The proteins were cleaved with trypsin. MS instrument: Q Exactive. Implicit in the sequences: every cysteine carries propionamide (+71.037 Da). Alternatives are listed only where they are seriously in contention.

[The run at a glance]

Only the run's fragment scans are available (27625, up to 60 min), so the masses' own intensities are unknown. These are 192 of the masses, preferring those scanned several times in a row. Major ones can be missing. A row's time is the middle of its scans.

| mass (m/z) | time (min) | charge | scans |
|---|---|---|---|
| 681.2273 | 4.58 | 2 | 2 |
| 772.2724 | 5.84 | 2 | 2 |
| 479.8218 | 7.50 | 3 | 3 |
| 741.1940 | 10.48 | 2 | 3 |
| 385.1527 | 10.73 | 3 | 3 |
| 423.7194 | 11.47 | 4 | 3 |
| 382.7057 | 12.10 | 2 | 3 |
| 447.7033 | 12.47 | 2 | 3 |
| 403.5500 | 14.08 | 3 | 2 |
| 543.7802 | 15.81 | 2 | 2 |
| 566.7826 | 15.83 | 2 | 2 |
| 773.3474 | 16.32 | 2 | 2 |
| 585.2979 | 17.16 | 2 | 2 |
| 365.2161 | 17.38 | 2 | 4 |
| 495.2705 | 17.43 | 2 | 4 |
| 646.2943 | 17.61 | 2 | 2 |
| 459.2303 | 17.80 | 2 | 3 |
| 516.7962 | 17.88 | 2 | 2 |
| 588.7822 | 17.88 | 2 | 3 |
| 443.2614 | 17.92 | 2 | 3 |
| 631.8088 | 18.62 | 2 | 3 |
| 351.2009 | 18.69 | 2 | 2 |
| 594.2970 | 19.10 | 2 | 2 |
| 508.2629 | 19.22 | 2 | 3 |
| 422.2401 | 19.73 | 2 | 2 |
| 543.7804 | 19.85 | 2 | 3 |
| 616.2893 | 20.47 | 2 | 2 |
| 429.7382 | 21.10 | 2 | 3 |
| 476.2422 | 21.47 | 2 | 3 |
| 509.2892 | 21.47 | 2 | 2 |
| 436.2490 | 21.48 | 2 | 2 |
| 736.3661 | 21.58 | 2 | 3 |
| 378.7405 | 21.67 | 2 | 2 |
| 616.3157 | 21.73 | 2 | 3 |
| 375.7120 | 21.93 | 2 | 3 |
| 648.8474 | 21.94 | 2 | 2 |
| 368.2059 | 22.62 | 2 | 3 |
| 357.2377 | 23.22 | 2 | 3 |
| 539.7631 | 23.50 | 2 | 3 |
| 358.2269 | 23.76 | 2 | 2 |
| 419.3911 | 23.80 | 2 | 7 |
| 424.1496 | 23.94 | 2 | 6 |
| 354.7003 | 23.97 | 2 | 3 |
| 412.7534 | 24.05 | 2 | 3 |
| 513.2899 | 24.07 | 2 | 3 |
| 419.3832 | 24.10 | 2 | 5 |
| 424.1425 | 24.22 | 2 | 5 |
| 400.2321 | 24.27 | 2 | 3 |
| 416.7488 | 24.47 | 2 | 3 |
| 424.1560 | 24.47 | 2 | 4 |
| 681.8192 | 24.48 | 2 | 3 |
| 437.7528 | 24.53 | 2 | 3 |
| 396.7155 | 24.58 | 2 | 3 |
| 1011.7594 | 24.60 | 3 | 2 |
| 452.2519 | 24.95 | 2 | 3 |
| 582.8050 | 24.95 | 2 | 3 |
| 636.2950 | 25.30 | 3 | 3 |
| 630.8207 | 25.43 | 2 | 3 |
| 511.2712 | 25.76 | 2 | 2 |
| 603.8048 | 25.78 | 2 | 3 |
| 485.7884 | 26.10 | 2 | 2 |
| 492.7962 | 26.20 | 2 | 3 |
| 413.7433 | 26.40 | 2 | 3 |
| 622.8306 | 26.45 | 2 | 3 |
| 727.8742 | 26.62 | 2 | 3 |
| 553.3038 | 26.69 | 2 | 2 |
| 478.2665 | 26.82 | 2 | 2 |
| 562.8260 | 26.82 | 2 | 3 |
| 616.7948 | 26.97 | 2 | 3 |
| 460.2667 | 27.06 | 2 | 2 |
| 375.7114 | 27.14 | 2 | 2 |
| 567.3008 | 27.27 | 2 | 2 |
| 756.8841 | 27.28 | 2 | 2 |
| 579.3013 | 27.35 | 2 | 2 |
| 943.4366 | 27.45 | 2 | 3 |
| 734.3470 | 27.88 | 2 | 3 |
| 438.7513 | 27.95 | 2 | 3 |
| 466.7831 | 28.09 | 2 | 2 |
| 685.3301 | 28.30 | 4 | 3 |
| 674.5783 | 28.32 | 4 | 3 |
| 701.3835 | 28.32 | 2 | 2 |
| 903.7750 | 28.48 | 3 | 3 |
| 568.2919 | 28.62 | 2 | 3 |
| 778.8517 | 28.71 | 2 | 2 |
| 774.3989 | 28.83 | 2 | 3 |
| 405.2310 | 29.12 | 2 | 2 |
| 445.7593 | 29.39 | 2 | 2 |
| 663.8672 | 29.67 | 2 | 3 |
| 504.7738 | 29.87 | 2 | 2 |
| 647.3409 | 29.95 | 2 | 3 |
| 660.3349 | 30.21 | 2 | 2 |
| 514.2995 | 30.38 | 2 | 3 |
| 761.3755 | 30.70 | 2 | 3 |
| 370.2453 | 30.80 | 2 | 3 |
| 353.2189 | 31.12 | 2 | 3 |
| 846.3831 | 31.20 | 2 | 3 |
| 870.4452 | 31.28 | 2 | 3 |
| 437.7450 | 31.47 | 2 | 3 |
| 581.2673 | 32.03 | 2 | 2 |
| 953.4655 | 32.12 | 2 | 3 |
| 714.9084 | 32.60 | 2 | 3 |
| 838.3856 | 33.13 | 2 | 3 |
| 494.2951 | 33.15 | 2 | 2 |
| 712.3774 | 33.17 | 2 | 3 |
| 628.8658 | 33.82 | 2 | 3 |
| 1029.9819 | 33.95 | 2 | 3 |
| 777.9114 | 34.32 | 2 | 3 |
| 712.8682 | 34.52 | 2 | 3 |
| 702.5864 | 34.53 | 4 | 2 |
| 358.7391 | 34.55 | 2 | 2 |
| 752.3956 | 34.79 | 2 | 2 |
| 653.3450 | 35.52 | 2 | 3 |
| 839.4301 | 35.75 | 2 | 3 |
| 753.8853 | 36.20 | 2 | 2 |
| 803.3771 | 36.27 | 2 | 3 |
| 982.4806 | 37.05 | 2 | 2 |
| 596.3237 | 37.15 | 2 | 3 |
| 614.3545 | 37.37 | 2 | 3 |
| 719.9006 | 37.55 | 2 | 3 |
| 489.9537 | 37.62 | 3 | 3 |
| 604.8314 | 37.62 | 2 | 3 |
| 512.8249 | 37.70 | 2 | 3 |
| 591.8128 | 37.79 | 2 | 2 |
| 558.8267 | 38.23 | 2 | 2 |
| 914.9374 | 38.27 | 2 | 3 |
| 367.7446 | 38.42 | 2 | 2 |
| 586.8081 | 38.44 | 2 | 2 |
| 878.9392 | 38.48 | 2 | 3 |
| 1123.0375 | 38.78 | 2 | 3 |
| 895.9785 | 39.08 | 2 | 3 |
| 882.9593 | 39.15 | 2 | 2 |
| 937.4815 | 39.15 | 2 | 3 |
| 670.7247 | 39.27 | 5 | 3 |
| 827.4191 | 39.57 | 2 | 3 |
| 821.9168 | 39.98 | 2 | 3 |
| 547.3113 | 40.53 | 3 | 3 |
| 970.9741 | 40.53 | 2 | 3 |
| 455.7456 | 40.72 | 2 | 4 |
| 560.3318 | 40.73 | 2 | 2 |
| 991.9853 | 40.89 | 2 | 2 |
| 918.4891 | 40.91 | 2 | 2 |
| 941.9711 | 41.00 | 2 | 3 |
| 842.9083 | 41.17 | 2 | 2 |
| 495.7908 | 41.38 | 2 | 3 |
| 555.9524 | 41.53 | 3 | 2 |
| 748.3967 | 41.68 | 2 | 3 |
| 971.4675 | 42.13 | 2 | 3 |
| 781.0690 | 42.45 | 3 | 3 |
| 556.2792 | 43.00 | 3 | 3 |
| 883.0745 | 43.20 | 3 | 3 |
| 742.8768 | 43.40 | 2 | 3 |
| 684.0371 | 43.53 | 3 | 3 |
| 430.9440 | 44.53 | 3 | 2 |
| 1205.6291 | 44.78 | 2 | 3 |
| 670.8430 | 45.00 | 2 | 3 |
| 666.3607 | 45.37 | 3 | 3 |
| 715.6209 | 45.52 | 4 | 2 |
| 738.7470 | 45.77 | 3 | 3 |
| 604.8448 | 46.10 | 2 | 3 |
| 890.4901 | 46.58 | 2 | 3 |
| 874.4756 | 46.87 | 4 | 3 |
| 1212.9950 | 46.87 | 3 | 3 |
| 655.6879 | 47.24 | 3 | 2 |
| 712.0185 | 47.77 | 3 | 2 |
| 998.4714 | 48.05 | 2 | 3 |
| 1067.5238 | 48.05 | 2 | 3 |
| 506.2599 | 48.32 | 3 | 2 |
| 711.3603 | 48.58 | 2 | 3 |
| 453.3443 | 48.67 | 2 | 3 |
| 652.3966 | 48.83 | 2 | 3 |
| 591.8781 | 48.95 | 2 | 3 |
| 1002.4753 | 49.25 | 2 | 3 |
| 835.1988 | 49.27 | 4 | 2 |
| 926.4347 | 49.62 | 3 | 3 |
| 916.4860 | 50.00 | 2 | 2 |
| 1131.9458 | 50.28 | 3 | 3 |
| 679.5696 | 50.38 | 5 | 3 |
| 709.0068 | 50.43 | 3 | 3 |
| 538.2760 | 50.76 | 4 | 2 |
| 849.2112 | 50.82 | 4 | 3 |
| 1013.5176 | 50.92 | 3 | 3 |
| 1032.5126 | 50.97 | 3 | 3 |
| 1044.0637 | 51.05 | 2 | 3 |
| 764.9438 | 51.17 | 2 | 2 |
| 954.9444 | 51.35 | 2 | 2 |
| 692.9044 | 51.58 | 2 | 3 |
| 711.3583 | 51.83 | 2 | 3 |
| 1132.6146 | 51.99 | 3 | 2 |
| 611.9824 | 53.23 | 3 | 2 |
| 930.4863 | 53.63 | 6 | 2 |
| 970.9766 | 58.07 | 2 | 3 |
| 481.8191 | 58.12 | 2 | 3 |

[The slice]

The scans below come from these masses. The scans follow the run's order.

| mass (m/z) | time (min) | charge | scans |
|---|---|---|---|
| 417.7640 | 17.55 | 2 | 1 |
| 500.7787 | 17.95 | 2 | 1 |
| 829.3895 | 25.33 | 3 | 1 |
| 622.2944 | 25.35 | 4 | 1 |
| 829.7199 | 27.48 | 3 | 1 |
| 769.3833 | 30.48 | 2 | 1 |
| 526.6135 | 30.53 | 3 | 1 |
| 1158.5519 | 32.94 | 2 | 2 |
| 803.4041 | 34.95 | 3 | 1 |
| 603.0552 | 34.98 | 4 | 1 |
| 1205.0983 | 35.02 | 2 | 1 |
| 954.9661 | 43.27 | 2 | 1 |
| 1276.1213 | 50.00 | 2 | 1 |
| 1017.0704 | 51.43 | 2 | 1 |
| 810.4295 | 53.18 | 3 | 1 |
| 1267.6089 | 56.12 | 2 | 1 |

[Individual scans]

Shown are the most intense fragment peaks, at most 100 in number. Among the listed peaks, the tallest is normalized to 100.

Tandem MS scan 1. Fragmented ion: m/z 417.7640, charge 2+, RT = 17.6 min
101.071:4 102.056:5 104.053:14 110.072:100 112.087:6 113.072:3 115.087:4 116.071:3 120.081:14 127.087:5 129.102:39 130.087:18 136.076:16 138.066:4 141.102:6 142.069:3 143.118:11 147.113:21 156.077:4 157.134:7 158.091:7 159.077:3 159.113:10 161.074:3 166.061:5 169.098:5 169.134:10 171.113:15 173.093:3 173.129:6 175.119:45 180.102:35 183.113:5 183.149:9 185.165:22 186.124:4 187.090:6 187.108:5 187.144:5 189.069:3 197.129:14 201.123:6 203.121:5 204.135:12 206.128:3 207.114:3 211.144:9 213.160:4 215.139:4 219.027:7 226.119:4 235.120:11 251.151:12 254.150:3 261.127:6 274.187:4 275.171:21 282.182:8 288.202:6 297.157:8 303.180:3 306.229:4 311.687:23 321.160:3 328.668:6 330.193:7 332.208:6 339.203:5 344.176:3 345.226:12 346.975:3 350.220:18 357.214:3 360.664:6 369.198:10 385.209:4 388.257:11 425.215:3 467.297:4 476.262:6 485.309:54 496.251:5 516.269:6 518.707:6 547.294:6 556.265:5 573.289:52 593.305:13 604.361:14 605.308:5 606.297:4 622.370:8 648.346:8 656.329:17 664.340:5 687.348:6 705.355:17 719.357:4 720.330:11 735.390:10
Matched peaks: y1 +K 147.113, y2 +G 204.135, y3 +A 275.171, y4 +L 388.257, y5 +P 485.309, y6 +H 622.370, y6^2 311.687, b2 +VL 213.160, b3 +H 350.220, y1-18 129.102, y1-17 130.087, y2-18 186.124, y2-17 187.108, b3-18 332.208, a2 185.165, internal PLA 282.182, internal PLAG 339.203, imm(H) 110.072
Peptide call: VLHPLAGK
Estimated probability: 0.99
Other contenders: none

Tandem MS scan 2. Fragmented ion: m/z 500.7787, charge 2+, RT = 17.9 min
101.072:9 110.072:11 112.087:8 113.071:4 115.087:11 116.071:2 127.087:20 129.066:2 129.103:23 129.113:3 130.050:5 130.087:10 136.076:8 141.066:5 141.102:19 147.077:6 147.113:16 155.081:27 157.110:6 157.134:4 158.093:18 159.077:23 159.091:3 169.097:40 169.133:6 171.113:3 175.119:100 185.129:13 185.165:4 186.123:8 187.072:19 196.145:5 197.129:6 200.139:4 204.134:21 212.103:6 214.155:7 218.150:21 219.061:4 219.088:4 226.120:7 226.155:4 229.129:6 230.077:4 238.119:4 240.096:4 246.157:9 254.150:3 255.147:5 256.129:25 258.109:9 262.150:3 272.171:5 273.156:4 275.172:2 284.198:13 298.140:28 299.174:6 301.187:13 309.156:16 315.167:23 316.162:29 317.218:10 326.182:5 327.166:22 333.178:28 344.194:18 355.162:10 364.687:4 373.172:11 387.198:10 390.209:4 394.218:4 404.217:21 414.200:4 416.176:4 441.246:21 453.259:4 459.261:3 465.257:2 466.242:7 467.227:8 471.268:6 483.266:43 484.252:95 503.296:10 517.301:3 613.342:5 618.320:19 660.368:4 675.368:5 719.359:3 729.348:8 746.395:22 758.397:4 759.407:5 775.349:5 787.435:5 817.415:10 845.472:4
Matched peaks: no ion series assigned
Peptide call: unidentified

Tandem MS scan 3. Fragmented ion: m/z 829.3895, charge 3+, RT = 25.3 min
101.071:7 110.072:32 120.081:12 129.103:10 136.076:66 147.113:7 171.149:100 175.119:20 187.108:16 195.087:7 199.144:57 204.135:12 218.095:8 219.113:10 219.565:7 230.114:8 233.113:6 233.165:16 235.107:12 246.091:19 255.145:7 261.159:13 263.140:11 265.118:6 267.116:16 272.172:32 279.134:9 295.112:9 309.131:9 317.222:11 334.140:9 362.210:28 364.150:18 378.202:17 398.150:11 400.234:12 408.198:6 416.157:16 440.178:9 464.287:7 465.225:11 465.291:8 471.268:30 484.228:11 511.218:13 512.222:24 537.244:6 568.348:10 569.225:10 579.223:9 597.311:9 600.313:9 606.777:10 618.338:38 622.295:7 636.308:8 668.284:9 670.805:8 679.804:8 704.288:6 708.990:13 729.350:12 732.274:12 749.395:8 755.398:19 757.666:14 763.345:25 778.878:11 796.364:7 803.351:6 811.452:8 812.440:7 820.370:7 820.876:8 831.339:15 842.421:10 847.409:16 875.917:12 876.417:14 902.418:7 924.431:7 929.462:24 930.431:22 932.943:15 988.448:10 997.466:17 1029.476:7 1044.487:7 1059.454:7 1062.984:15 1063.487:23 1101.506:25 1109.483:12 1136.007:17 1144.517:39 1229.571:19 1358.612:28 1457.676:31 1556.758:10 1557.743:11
Matched peaks: y1 +R 175.119, y2 +P 272.172, y3 +Q 400.234, y4 +A 471.268, y5 +F 618.338, y6 +H 755.398, y6^2 378.202, y7 +S 842.421, y8 +S 929.462, y9 +D 1044.487, y10 +G 1101.506, y11 +Q 1229.571, y12 +E 1358.612, y12^2 679.804, y13 +V 1457.676, y13^2 729.350, y14 +V 1556.758, y14^2 778.878, y15^2 +H 847.409, y16^2 +G 875.917, y17^2 +N 932.943, y18^2 +E 997.466, y19^2 +M 1062.984, y19^3 708.990, y20^2 +Y 1144.517, y20^3 763.345, y21^3 +V 796.364, b2 +VV 199.144, b3 +Y 362.210, b5 +ME 622.295, b8 +NGH 930.431, b9 +V 1029.476, y2-17 255.145, y11-17^2 606.777, y12-18^2 670.805, y17-17^2 924.431, y18-18^2 988.448, y20-17^2 1136.007, a2 171.149, a8 902.418, internal GH 195.087, internal FA 219.113, internal VY 263.140, internal YM-28 267.116, internal YM 295.112, internal NGH 309.131, internal NGHV 408.198, internal HFAQ 484.228, imm(Q) 101.071, imm(H) 110.072, imm(F) 120.081, imm(Y) 136.076, y16^2+i 876.417, y19^2+i 1063.487
Peptide call: VVYMENGHVVEQGDSSHFAQPR
Estimated probability: 0.99
Other contenders: none

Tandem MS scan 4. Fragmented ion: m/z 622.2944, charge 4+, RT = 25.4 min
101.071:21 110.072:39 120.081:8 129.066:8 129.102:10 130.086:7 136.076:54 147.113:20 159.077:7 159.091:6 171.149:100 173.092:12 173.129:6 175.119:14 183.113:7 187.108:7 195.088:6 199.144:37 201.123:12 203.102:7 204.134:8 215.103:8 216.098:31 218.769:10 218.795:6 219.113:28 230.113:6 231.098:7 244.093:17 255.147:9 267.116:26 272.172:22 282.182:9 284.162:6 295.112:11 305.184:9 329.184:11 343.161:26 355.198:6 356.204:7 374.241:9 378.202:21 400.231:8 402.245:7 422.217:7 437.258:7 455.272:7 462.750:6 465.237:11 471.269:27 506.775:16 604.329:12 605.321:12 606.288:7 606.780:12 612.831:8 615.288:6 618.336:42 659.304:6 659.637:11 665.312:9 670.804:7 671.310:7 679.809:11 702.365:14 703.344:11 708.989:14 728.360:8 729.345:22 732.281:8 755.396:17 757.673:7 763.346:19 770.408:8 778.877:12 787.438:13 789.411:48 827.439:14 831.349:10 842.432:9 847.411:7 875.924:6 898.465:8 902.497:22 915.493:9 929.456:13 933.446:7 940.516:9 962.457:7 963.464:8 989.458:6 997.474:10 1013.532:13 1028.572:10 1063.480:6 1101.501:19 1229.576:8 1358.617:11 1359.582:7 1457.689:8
The same neutral mass as scan 3, at another charge and at about the same time. The peaks in common include that scan's y13, y13^2, y14^2, y15^2, y16^2, y18^2, y19^3 and y20^3.
Matched peaks: y1 +R 175.119, y2 +P 272.172, y3 +Q 400.231, y4 +A 471.269, y5 +F 618.336, y6 +H 755.396, y6^2 378.202, y7 +S 842.432, y8 +S 929.456, y8^2 465.237, y10 +GD 1101.501, y11 +Q 1229.576, y11^2 615.288, y12 +E 1358.617, y12^2 679.809, y13 +V 1457.689, y13^2 729.345, y14^2 +V 778.877, y15^2 +H 847.411, y16^2 +G 875.924, y18^2 +EN 997.474, y18^3 665.312, y19^3 +M 708.989, y20^3 +Y 763.346, b2 +VV 199.144, y2-17 255.147, y11-18^2 606.288, y11-17^2 606.780, y12-18^2 670.804, a2 171.149, internal GH 195.088, internal EN-28 216.098, internal FA 219.113, internal EN 244.093, internal YM-28 267.116, internal YM 295.112, imm(Q) 101.071, imm(H) 110.072, imm(F) 120.081, imm(Y) 136.076, y12-18^2+i 671.310
Peptide call: VVYMENGHVVEQGDSSHFAQPR
Estimated probability: 0.99
Other contenders: none

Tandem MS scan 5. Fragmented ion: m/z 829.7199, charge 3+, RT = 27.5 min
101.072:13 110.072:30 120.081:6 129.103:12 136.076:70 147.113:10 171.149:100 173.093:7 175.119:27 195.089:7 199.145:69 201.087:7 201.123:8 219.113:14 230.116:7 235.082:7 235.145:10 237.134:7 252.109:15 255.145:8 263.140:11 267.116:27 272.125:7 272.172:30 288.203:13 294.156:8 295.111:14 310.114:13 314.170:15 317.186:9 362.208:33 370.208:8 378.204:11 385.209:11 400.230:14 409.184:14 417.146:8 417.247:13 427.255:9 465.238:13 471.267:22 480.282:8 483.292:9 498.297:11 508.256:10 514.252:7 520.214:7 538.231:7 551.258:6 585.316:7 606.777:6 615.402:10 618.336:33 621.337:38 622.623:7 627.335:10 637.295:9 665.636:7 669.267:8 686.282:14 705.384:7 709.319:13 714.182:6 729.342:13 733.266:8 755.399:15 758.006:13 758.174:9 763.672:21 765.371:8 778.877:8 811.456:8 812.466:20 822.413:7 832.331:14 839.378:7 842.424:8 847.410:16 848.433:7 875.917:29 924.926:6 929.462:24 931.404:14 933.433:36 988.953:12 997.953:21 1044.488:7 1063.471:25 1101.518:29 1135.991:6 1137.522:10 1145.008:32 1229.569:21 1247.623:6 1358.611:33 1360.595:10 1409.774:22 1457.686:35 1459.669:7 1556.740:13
Against scan 4, the neutral mass is about 0.99 Da heavier. Recurring here: that scan's y10, y11, y12, y13, y13^2, y14^2, y15^2 and y16^2. Shifted by that mass, divided by the ion's charge: that scan's y18^2 to 997.953, y19^3 to 709.319, y20^3 to 763.672.
Matched peaks: y1 +R 175.119, y2 +P 272.172, y3 +Q 400.230, y4 +A 471.267, y5 +F 618.336, y6 +H 755.399, y6^2 378.204, y7 +S 842.424, y8 +S 929.462, y8^2 465.238, y9 +D 1044.488, y10 +G 1101.518, y10^2 551.258, y11 +Q 1229.569, y12 +E 1358.611, y13 +V 1457.686, y13^2 729.342, y14 +V 1556.740, y14^2 778.877, y15^2 +H 847.410, y16^2 +G 875.917, y17^2 +N(deam) 933.433, y18^2 +E 997.953, y19^2 +M 1063.471, y19^3 709.319, y20^2 +Y 1145.008, y20^3 763.672, b2 +VV 199.145, b3 +Y 362.208, b8 931.404, y2-17 255.145, y11-17^2 606.777, y17-17^2 924.926, y18-18^2 988.953, y20-18^2 1135.991, a2 171.149, internal GH 195.089, internal FA 219.113, internal VY-28 235.145, internal HV 237.134, internal VY 263.140, internal YM-28 267.116, internal GHV 294.156, internal YM 295.111, internal N(deam)GH 310.114, internal N(deam)GHV 409.184, imm(Q) 101.072, imm(H) 110.072, imm(F) 120.081, imm(Y) 136.076
Peptide call: VVYMEN(deam)GHVVEQGDSSHFAQPR
Estimated probability: 0.99
Other contenders: none

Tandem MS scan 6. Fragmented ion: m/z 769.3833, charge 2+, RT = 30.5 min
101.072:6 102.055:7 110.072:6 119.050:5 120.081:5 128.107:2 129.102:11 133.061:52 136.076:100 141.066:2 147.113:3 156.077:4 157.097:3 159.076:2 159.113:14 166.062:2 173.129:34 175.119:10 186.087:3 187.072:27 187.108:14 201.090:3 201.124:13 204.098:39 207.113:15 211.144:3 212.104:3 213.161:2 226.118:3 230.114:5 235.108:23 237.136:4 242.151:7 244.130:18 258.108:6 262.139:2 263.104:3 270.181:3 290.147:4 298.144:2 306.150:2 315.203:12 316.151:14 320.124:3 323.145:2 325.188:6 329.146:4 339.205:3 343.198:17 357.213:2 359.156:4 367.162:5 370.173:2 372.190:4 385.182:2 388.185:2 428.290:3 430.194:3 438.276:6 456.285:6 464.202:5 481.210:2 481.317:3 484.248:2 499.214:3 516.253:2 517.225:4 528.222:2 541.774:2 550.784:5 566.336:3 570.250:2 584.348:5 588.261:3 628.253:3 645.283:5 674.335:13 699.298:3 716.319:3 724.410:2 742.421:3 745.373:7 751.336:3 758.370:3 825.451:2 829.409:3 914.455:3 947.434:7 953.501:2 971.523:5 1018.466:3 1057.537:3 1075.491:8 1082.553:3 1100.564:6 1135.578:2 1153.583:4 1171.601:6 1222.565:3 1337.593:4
Matched peaks: y1 +N 133.061, y2 +A 204.098, y3 +Y 367.162, b2 +SV 187.108, b3 +G 244.130, b4 +V 343.198, b5 +L 456.285, b6 +Q 584.348, b8 +GT 742.421, b10 +TQ 971.523, b11 +E 1100.564, b12 +A 1171.601, y2-18 186.087, y2-17 187.072, b3-18 226.118, b4-18 325.188, b5-18 438.276, b6-18 566.336, b8-18 724.410, b9-18 825.451, b10-18 953.501, b11-18 1082.553, b12-18 1153.583, a2 159.113, a4 315.203, a5 428.290, internal VG-28 129.102, internal GT-18 141.066, internal VG 157.097, internal GT 159.076, internal EA 201.090, internal AY-28 207.113, internal TQ-18 212.104, internal VL 213.161, internal TQ 230.114, internal AY 235.108, internal LQ 242.151, internal QE 258.108, internal GVL 270.181, internal QEA 329.146, internal TQE 359.156, internal QGTT 388.185, internal TQEA 430.194, imm(Q) 101.072, imm(E) 102.055, imm(Y) 136.076
Peptide call: SVGVLQGTTQEAYAN
Estimated probability: 0.99
Other contenders: none

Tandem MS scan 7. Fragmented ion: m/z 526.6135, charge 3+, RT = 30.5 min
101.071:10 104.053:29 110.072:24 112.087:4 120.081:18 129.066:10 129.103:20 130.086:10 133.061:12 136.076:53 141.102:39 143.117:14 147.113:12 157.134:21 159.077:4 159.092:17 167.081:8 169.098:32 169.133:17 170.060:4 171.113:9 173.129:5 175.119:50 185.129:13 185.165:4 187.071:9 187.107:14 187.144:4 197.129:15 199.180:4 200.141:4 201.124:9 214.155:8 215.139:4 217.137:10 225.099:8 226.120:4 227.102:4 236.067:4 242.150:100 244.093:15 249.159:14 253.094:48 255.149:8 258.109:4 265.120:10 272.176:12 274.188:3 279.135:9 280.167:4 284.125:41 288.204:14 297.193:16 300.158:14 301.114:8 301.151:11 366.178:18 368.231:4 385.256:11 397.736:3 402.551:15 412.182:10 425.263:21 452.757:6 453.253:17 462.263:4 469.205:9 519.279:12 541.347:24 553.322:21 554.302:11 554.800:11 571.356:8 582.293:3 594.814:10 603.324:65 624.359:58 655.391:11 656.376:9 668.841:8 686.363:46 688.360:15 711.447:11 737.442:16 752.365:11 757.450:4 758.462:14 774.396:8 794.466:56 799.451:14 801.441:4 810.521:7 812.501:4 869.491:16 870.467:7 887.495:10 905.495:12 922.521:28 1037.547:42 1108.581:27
Matched peaks: y1 +R 175.119, y2 +L 288.204, y3 +H 425.263, y4 +Q 553.322, y5 +A 624.359, y6 +I 737.442, y7 +G 794.466, y7^2 397.736, y8 +Q 922.521, y9 +D 1037.547, y9^2 519.279, y10 +A 1108.581, y10^2 554.800, y11^2 +P 603.324, y12^2 +M 668.841, b2 +AG 129.066, b3 +L 242.150, y8-17 905.495, y8-17^2 453.253, y11-17^2 594.814, a2 101.071, a3 214.155, internal PA-28 141.102, internal GL-28 143.117, internal AD-28 159.077, internal PA 169.098, internal GL 171.113, internal AD 187.071, internal DQ 244.093, internal PAD 284.125, internal DQG 301.114, internal PADQ 412.182, internal PADQG 469.205, internal PADQGI 582.293, imm(M) 104.053, imm(H) 110.072, imm(R-17) 112.087
Peptide call: AGLMPADQGIAQHLR
Estimated probability: 0.99
Other contenders: none
Likely also present: AIDVNGVPLR (2+), giving b2 185.129, b3 300.158, y3 385.256, y5 541.347, y6 655.391, y8 869.491

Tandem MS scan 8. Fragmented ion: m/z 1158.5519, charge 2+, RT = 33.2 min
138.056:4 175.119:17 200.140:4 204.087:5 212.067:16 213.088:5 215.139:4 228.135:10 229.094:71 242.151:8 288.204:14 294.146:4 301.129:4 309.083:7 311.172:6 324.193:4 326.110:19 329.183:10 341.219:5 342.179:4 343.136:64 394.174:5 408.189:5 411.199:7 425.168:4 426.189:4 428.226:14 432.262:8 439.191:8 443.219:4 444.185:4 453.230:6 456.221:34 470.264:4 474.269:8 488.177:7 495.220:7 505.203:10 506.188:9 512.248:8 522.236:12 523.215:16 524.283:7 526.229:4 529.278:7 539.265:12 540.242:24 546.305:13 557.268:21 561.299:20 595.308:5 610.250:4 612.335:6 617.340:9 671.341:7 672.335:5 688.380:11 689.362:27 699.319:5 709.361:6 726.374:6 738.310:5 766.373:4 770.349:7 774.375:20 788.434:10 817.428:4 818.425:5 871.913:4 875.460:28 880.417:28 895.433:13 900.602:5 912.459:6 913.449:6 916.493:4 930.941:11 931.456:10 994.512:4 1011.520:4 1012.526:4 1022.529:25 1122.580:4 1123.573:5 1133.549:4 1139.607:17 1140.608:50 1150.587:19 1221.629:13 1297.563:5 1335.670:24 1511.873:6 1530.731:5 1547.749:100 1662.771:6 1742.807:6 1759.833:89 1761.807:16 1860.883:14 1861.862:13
Matched peaks: y1 +R 175.119, y2 +I 288.204, y4 +GE 474.269, y5 +S 561.299, y6 +Q 689.362, y7 +V 788.434, y8 +S 875.460, y9 +F 1022.529, y10 +Q 1150.587, y11 +A 1221.629, y12 +N 1335.670, y14 +PD 1547.749, y14^2 774.375, y15 +D 1662.771, y16 +P 1759.833, y16^2 880.417, y17 +T 1860.883, y17^2 930.941, b2 +NN 229.094, b3 +N 343.136, b4 +L 456.221, b5 +T 557.268, y6-17 672.335, y14-17 1530.731, y16-17 1742.807, y16-17^2 871.913, b2-17 212.067, b3-17 326.110, b4-17 439.191, b5-17 540.242, a4 428.226, internal NL-28 200.140, internal PD 213.088, internal LT 215.139, internal NL 228.135, internal NLT-18 311.172, internal NLT 329.183, internal NNL 342.179, internal PDPD 425.168, internal PDNAQ 526.229, internal PDPDNA 610.250
Peptide call: NNNLTPDPDNAQFSVQSGEIR
Estimated probability: 0.99
Other contenders: none

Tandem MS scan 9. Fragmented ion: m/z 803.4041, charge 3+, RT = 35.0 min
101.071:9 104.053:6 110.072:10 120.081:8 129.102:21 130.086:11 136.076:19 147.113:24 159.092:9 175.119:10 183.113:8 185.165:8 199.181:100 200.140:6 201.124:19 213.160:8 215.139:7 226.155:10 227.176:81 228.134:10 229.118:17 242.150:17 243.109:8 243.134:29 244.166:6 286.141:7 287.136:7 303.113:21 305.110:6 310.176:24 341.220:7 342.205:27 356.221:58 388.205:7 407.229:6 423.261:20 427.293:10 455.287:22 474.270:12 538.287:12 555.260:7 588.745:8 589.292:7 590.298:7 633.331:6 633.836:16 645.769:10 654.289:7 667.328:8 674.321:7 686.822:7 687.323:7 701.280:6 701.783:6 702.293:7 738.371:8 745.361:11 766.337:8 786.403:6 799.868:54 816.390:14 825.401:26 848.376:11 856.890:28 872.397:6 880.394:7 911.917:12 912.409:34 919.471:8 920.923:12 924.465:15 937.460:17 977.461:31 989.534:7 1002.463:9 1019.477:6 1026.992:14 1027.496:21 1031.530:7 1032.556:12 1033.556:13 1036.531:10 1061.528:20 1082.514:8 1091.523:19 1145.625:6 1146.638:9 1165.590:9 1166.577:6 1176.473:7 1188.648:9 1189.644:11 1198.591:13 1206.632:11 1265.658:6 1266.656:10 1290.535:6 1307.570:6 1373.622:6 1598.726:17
Matched peaks: y1 +K 147.113, y2 +Y 310.176, y3 +L 423.261, y4 +D 538.287, y5 +E 667.328, y6 +A 738.371, y7 +S 825.401, y8 +V 924.465, y9 +H 1061.528, y10 +H 1198.591, y11^2 +C 686.822, y13 +PE 1598.726, y13^2 799.868, y14^2 +N 856.890, y15^2 +Q 920.923, y16^2 +L 977.461, y17^2 +V 1026.992, y18^2 +E 1091.523, b2 +IL 227.176, b3 +E 356.221, b4 +V 455.287, y1-18 129.102, y1-17 130.086, y14-17^2 848.376, y15-18^2 911.917, y15-17^2 912.409, y18-18^2 1082.514, a2 199.181, a4 427.293, internal VL-28 185.165, internal EV-28 201.124, internal VL 213.160, internal LE-28 215.139, internal EV 229.118, internal LQ 242.150, internal QN 243.109, internal LE 243.134, internal VLQ 341.220, internal LEV 342.205, imm(Q) 101.071, imm(H) 110.072, imm(Y) 136.076, y11^2+i 687.323, y17^2+i 1027.496
Peptide call: ILEVLQNPECHHVSAEDLYK
Estimated probability: 0.99
Other contenders: none

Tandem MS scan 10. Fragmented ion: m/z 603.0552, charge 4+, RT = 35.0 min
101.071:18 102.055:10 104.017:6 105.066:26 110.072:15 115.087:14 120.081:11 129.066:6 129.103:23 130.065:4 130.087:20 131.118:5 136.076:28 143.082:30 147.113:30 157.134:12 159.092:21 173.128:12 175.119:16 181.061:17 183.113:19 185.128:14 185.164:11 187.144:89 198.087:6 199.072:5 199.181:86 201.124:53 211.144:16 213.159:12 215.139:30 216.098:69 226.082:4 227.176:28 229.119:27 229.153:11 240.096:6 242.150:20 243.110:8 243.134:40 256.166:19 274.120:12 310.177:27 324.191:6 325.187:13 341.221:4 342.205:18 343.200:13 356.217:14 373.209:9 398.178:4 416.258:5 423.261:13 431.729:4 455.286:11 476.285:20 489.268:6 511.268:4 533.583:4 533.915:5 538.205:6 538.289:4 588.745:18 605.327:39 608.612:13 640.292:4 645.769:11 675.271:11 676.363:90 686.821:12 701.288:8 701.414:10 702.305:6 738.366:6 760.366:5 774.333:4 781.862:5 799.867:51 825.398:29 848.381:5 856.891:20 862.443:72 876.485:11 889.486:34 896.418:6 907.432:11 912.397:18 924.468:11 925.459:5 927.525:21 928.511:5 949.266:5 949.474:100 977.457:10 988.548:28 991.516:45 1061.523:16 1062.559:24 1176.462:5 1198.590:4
Matched peaks: y1 +K 147.113, y2 +Y 310.177, y3 +L 423.261, y4 +D 538.289, y6 +AE 738.366, y7 +S 825.398, y8 +V 924.468, y9 +H 1061.523, y10 +H 1198.590, y11^2 +C 686.821, y13^2 +PE 799.867, y13^3 533.583, y14^2 +N 856.891, y16^2 +LQ 977.457, b2 +IL 227.176, b3 +E 356.217, b4 +V 455.286, y1-18 129.103, y1-17 130.087, y8-17 907.432, y14-17^2 848.381, y15-17^2 912.397, b15-18^2 862.443, a2 199.181, internal LEV-18 324.191, internal VLQ 341.221, internal LEV 342.205, internal PECH 538.205, internal PECHH 675.271, internal PECHHV 774.333, imm(Q) 101.071, imm(E) 102.055, imm(H) 110.072, imm(Y) 136.076, y13^3+i 533.915
Peptide call: ILEVLQNPECHHVSAEDLYK with an M+1 precursor
Estimated probability: 0.99
Other contenders: none

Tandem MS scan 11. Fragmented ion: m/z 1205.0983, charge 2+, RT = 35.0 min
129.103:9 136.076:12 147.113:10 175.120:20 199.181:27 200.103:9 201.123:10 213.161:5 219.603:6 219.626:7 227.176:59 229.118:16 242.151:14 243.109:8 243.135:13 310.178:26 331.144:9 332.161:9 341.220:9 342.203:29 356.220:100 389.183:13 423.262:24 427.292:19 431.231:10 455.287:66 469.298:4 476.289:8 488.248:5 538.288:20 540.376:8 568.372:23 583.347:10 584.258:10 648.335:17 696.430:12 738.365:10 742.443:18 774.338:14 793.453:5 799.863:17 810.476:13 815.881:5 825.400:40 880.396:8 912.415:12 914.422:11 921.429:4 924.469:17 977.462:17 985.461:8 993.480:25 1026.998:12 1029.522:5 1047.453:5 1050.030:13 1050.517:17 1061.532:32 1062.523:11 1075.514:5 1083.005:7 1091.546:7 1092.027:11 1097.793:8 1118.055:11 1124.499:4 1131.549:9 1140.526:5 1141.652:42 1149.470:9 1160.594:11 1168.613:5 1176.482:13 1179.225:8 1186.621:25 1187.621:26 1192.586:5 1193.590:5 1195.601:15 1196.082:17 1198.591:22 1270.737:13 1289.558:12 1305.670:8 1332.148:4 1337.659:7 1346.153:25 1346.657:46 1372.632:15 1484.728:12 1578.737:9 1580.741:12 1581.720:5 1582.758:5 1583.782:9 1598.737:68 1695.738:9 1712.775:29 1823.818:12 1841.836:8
Matched peaks: y1 +K 147.113, y2 +Y 310.178, y3 +L 423.262, y4 +D 538.288, y6 +AE 738.365, y7 +S 825.400, y8 +V 924.469, y9 +H 1061.532, y10 +H 1198.591, y11 +C 1372.632, y13 +PE 1598.737, y13^2 799.863, y14 +N 1712.775, y16^2 +LQ 977.462, y17^2 +V 1026.998, b2 +IL 227.176, b3 +E 356.220, b4 +V 455.287, b5 +L 568.372, b6 +Q 696.430, b7 +N 810.476, b12 1484.728, b13 +V 1583.782, b17^2 993.480, b18^2 +L 1050.030, b19^2 +Y 1131.549, y1-18 129.103, y13-18 1580.741, y13-17 1581.720, y14-17 1695.738, y15-17 1823.818, y15-17^2 912.415, y18-17^2 1083.005, b7-17 793.453, b10-17 1193.590, a2 199.181, a4 427.292, a5 540.376, prec-18^2 1195.601, prec-17^2 1196.082, internal EV-28 201.123, internal VL 213.161, internal EV 229.118, internal LQ 242.151, internal QN 243.109, internal LE 243.135, internal VLQ 341.220, internal LEV 342.203, internal PECHHV 774.338, imm(Y) 136.076
Peptide call: ILEVLQNPECHHVSAEDLYK with an M+1 precursor
Estimated probability: 0.99
Other contenders: none

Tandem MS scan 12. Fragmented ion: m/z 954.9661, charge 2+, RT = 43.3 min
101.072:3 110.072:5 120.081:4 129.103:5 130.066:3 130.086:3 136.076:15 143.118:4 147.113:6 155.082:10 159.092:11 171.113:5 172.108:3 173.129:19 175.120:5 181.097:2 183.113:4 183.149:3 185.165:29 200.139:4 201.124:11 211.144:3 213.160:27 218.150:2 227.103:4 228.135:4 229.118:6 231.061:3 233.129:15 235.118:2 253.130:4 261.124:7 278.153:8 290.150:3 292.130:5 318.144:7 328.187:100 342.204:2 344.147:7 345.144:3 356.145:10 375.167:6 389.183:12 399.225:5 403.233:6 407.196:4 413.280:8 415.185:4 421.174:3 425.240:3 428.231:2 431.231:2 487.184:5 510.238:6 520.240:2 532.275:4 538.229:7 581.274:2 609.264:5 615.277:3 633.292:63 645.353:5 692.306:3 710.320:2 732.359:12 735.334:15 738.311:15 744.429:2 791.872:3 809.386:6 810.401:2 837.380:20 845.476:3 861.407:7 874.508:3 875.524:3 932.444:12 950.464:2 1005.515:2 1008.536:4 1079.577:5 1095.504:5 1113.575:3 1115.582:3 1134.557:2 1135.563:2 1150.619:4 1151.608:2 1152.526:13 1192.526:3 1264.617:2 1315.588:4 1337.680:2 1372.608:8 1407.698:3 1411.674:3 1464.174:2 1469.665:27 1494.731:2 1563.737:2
Matched peaks: y1 +K 147.113, y2 +A 218.150, y4 +GQ 403.233, y5 +E 532.275, y6 +I 645.353, y7 +V 744.429, y8 +T 845.476, y9 +Y 1008.536, y10 +A 1079.577, y11 +A 1150.619, y14 +ADA 1407.698, y15 +S 1494.731, b2 +DD 231.061, b3 +L 344.147, b4 +A 415.185, b16 1563.737, y1-18 129.103, y1-17 130.086, y2-18 200.139, y2-17 201.124, imm(Q) 101.072, imm(Y) 136.076
Peptide call: DDLASADAAAYTVIEGQAK
Estimated probability: 0.90
Other contenders: none

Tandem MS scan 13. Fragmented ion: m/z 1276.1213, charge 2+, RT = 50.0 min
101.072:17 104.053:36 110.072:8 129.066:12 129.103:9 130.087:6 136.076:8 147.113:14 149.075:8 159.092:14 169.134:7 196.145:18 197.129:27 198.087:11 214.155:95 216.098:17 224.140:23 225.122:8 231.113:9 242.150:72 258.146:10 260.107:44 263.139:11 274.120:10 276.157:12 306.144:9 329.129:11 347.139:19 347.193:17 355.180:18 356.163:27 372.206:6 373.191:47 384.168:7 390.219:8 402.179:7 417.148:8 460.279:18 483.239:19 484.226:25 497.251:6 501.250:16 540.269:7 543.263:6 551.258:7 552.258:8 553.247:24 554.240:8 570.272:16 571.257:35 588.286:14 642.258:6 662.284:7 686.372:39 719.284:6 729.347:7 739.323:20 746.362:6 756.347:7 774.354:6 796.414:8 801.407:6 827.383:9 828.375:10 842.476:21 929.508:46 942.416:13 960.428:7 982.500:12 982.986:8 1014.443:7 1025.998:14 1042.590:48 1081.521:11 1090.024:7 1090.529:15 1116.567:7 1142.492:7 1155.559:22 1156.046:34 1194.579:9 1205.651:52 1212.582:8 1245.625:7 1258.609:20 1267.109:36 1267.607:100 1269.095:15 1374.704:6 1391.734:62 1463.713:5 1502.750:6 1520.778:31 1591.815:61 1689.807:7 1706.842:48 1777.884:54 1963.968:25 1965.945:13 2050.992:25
Matched peaks: y1 +K 147.113, y2 +E 276.157, y3 +A 347.193, y4 +L 460.279, y6 +PE 686.372, y7 +R 842.476, y8 +S 929.508, y9 +L 1042.590, y10 +Y 1205.651, y11 +W 1391.734, y12 +E 1520.778, y13 +A 1591.815, y13^2 796.414, y14 +D 1706.842, y15 +A 1777.884, y16 +W 1963.968, y17 +S 2050.992, y17^2 1025.998, y18^2 +Q 1090.024, y19^2 +M 1155.559, b2 +QI 242.150, b3 +M 373.191, b4 +Q 501.250, b5 +S 588.286, b6 +W 774.354, b8 +AD 960.428, y1-18 129.103, y1-17 130.087, y2-18 258.146, y11-17 1374.704, y14-17 1689.807, y18-17^2 1081.521, b2-18 224.140, b2-17 225.122, b3-18 355.180, b3-17 356.163, b4-18 483.239, b4-17 484.226, b5-18 570.272, b5-17 571.257, b6-18 756.347, b7-18 827.383, b7-17 828.375, b8-18 942.416, b9-17 1014.443, b10-18 1142.492, a1 101.072, a2 214.155, a6 746.362, prec-18^2 1267.109, prec-17^2 1267.607, internal QS-18 198.087, internal QS 216.098, internal MQ 260.107, internal SW 274.120, internal MQS-18 329.129, internal MQS 347.139, internal QSW-18 384.168, internal QSW 402.179, internal PELAE 540.269, imm(M) 104.053, imm(Y) 136.076, imm(W) 159.092, y18^2+i 1090.529
Peptide call: QIMQSWADAEWYLSRPELAEK
Estimated probability: 0.99
Other contenders: none

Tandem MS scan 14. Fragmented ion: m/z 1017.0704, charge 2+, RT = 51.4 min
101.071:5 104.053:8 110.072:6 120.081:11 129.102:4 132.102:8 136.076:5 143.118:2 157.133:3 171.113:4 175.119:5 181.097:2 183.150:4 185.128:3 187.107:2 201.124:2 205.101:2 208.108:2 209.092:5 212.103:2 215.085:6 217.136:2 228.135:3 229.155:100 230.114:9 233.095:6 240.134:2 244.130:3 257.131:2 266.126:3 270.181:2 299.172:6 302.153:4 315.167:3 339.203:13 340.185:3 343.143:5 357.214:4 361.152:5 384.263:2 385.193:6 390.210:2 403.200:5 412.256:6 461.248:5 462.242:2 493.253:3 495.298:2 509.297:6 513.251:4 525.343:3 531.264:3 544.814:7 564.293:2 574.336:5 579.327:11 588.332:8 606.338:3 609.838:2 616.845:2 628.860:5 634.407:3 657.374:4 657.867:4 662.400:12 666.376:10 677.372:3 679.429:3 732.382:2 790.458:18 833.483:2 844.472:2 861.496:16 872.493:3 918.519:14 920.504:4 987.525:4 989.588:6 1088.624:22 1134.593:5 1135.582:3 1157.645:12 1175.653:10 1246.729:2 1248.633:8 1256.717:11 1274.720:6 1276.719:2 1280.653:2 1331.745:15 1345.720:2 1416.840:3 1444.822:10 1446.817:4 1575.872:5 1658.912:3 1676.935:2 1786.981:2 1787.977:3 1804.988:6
Matched peaks: y1 +I 132.102, y2 +P 229.155, y3 +Q 357.214, b2 +AL 185.128, b3 +N 299.172, b4 +I 412.256, b5 +L 525.343, b6 +H 662.400, b7 +Q 790.458, b8 +A 861.496, b9 +G 918.519, b10^2 +V 509.297, b11 +A 1088.624, b11^2 544.814, b12 +S 1175.653, b12^2 588.332, b13 +V 1274.720, b14 +G 1331.745, b14^2 666.376, b15 +L 1444.822, b16 +M 1575.872, b18 +TQ 1804.988, y3-18 339.203, y3-17 340.185, b8-17 844.472, b12-18 1157.645, b12-18^2 579.327, b13-18 1256.717, b13-18^2 628.860, b14-18^2 657.374, b14-17^2 657.867, b17-18 1658.912, b18-18 1786.981, a2 157.133, a4 384.263, a6 634.407, a13 1246.729, a15 1416.840, internal VA-28 143.118, internal VA 171.113, internal SV 187.107, internal MT-28 205.101, internal TQ-18 212.103, internal MT-18 215.085, internal LN 228.135, internal TQ 230.114, internal MT 233.095, internal SVG 244.130, internal HQ 266.126, internal VGL 270.181, internal GLM 302.153, internal GVAS 315.167, internal MTQ-18 343.143, internal MTQ 361.152, internal GLMT 403.200, imm(Q) 101.071, imm(M) 104.053, imm(H) 110.072, b18-18+i 1787.977
Peptide call: ALNILHQAGVASVGLMTQPI
Estimated probability: 0.99
Other contenders: none

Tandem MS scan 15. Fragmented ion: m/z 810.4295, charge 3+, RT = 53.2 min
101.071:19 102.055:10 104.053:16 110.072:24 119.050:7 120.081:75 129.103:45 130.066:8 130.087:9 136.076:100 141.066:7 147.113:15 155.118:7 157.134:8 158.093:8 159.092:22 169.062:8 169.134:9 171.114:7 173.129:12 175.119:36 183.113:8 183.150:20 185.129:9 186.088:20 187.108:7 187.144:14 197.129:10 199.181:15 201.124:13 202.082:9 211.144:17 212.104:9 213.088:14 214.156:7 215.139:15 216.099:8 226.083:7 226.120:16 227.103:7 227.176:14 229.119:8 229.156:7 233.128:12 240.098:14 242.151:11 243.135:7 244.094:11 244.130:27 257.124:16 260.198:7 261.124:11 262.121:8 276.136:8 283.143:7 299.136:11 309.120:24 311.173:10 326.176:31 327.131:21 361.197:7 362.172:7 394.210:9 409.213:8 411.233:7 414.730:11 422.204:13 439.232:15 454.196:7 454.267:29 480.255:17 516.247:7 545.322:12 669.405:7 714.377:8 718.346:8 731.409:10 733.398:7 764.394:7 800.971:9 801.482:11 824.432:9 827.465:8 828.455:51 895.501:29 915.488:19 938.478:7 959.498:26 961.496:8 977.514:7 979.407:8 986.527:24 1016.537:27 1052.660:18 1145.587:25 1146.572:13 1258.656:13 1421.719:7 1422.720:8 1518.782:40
Matched peaks: y1 +R 175.119, y2 +W 361.197, y4 +AL 545.322, y5 +W 731.409, y6 +P 828.455, y6^2 414.730, y7 +S 915.488, y8 +T 1016.537, y9 +E 1145.587, y10 +L 1258.656, y11 +Y 1421.719, y12 +P 1518.782, y16^2 986.527, b2 +QG 186.088, b3 +A 257.124, y5-17 714.377, y16-18^2 977.514, b2-17 169.062, b3-17 240.098, b4-17 327.131, b5-18 439.232, b8-18 764.394, a1 101.071, a2 158.093, internal GAS 216.099, internal PLDK 454.267, imm(E) 102.055, imm(Y) 136.076, imm(W) 159.092, y11+i 1422.720
Peptide call: QGASLPLDKPYLETSPWALWR with an M+1 precursor
Estimated probability: 0.99
Other contenders: none

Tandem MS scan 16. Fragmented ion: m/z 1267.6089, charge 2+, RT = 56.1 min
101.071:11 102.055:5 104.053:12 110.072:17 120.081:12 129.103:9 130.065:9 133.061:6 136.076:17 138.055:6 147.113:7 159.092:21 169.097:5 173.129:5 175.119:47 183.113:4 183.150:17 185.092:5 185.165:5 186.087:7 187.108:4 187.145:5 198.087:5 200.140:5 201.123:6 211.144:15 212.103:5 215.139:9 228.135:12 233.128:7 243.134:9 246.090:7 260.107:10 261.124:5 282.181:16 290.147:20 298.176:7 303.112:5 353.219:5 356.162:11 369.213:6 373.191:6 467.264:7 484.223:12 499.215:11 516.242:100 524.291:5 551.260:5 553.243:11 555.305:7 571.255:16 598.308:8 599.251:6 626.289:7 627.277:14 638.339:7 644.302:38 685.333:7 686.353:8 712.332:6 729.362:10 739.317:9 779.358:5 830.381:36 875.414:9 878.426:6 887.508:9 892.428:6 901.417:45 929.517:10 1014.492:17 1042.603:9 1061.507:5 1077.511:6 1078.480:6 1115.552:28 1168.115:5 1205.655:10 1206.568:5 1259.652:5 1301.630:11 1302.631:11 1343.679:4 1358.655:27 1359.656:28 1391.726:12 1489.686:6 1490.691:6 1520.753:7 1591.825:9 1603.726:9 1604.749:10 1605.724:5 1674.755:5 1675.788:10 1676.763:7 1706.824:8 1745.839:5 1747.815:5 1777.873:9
Relative to scan 13, this peptide measures about 17.02 Da lighter. The peaks in common include that scan's y8, y9, y10, y11, y12, y13, y14 and y15. Shifted by that mass: scan 13's b3 to 356.162, b4 to 484.223, b5 to 571.255.
Matched peaks: y1 +K 147.113, y8 929.517, y9 +L 1042.603, y10 +Y 1205.655, y11 +W 1391.726, y12 +E 1520.753, y13 +A 1591.825, y14 +D 1706.824, y15 +A 1777.873, b3 +(pyro)-QIM 356.162, b4 +Q 484.223, b5 +S 571.255, b13 1605.724, y1-18 129.103, b5-18 553.243, b6-18 739.317, b14-18 1674.755, imm(Q) 101.071, imm(E) 102.055, imm(M) 104.053, imm(Y) 136.076, imm(W) 159.092
Peptide call: (pyro)-QIMQSWADAEWYLSRPELAEK
Estimated probability: 0.99
Other contenders: none

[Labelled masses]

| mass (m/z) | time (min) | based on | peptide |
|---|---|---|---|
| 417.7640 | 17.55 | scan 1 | VLHPLAGK |
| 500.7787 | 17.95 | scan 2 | not assigned |
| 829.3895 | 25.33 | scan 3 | VVYMENGHVVEQGDSSHFAQPR |
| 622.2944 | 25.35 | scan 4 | VVYMENGHVVEQGDSSHFAQPR |
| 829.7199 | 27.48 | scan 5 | VVYMEN(deam)GHVVEQGDSSHFAQPR |
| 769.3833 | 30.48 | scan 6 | SVGVLQGTTQEAYAN |
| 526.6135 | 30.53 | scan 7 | AGLMPADQGIAQHLR |
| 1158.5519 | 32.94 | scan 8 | NNNLTPDPDNAQFSVQSGEIR |
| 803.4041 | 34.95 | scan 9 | ILEVLQNPECHHVSAEDLYK |
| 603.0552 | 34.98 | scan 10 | ILEVLQNPECHHVSAEDLYK with an M+1 precursor |
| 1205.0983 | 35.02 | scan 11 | ILEVLQNPECHHVSAEDLYK with an M+1 precursor |
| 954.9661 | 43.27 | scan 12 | DDLASADAAAYTVIEGQAK |
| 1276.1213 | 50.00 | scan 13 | QIMQSWADAEWYLSRPELAEK |
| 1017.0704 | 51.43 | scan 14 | ALNILHQAGVASVGLMTQPI |
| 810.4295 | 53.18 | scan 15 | QGASLPLDKPYLETSPWALWR with an M+1 precursor |
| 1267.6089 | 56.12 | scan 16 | (pyro)-QIMQSWADAEWYLSRPELAEK |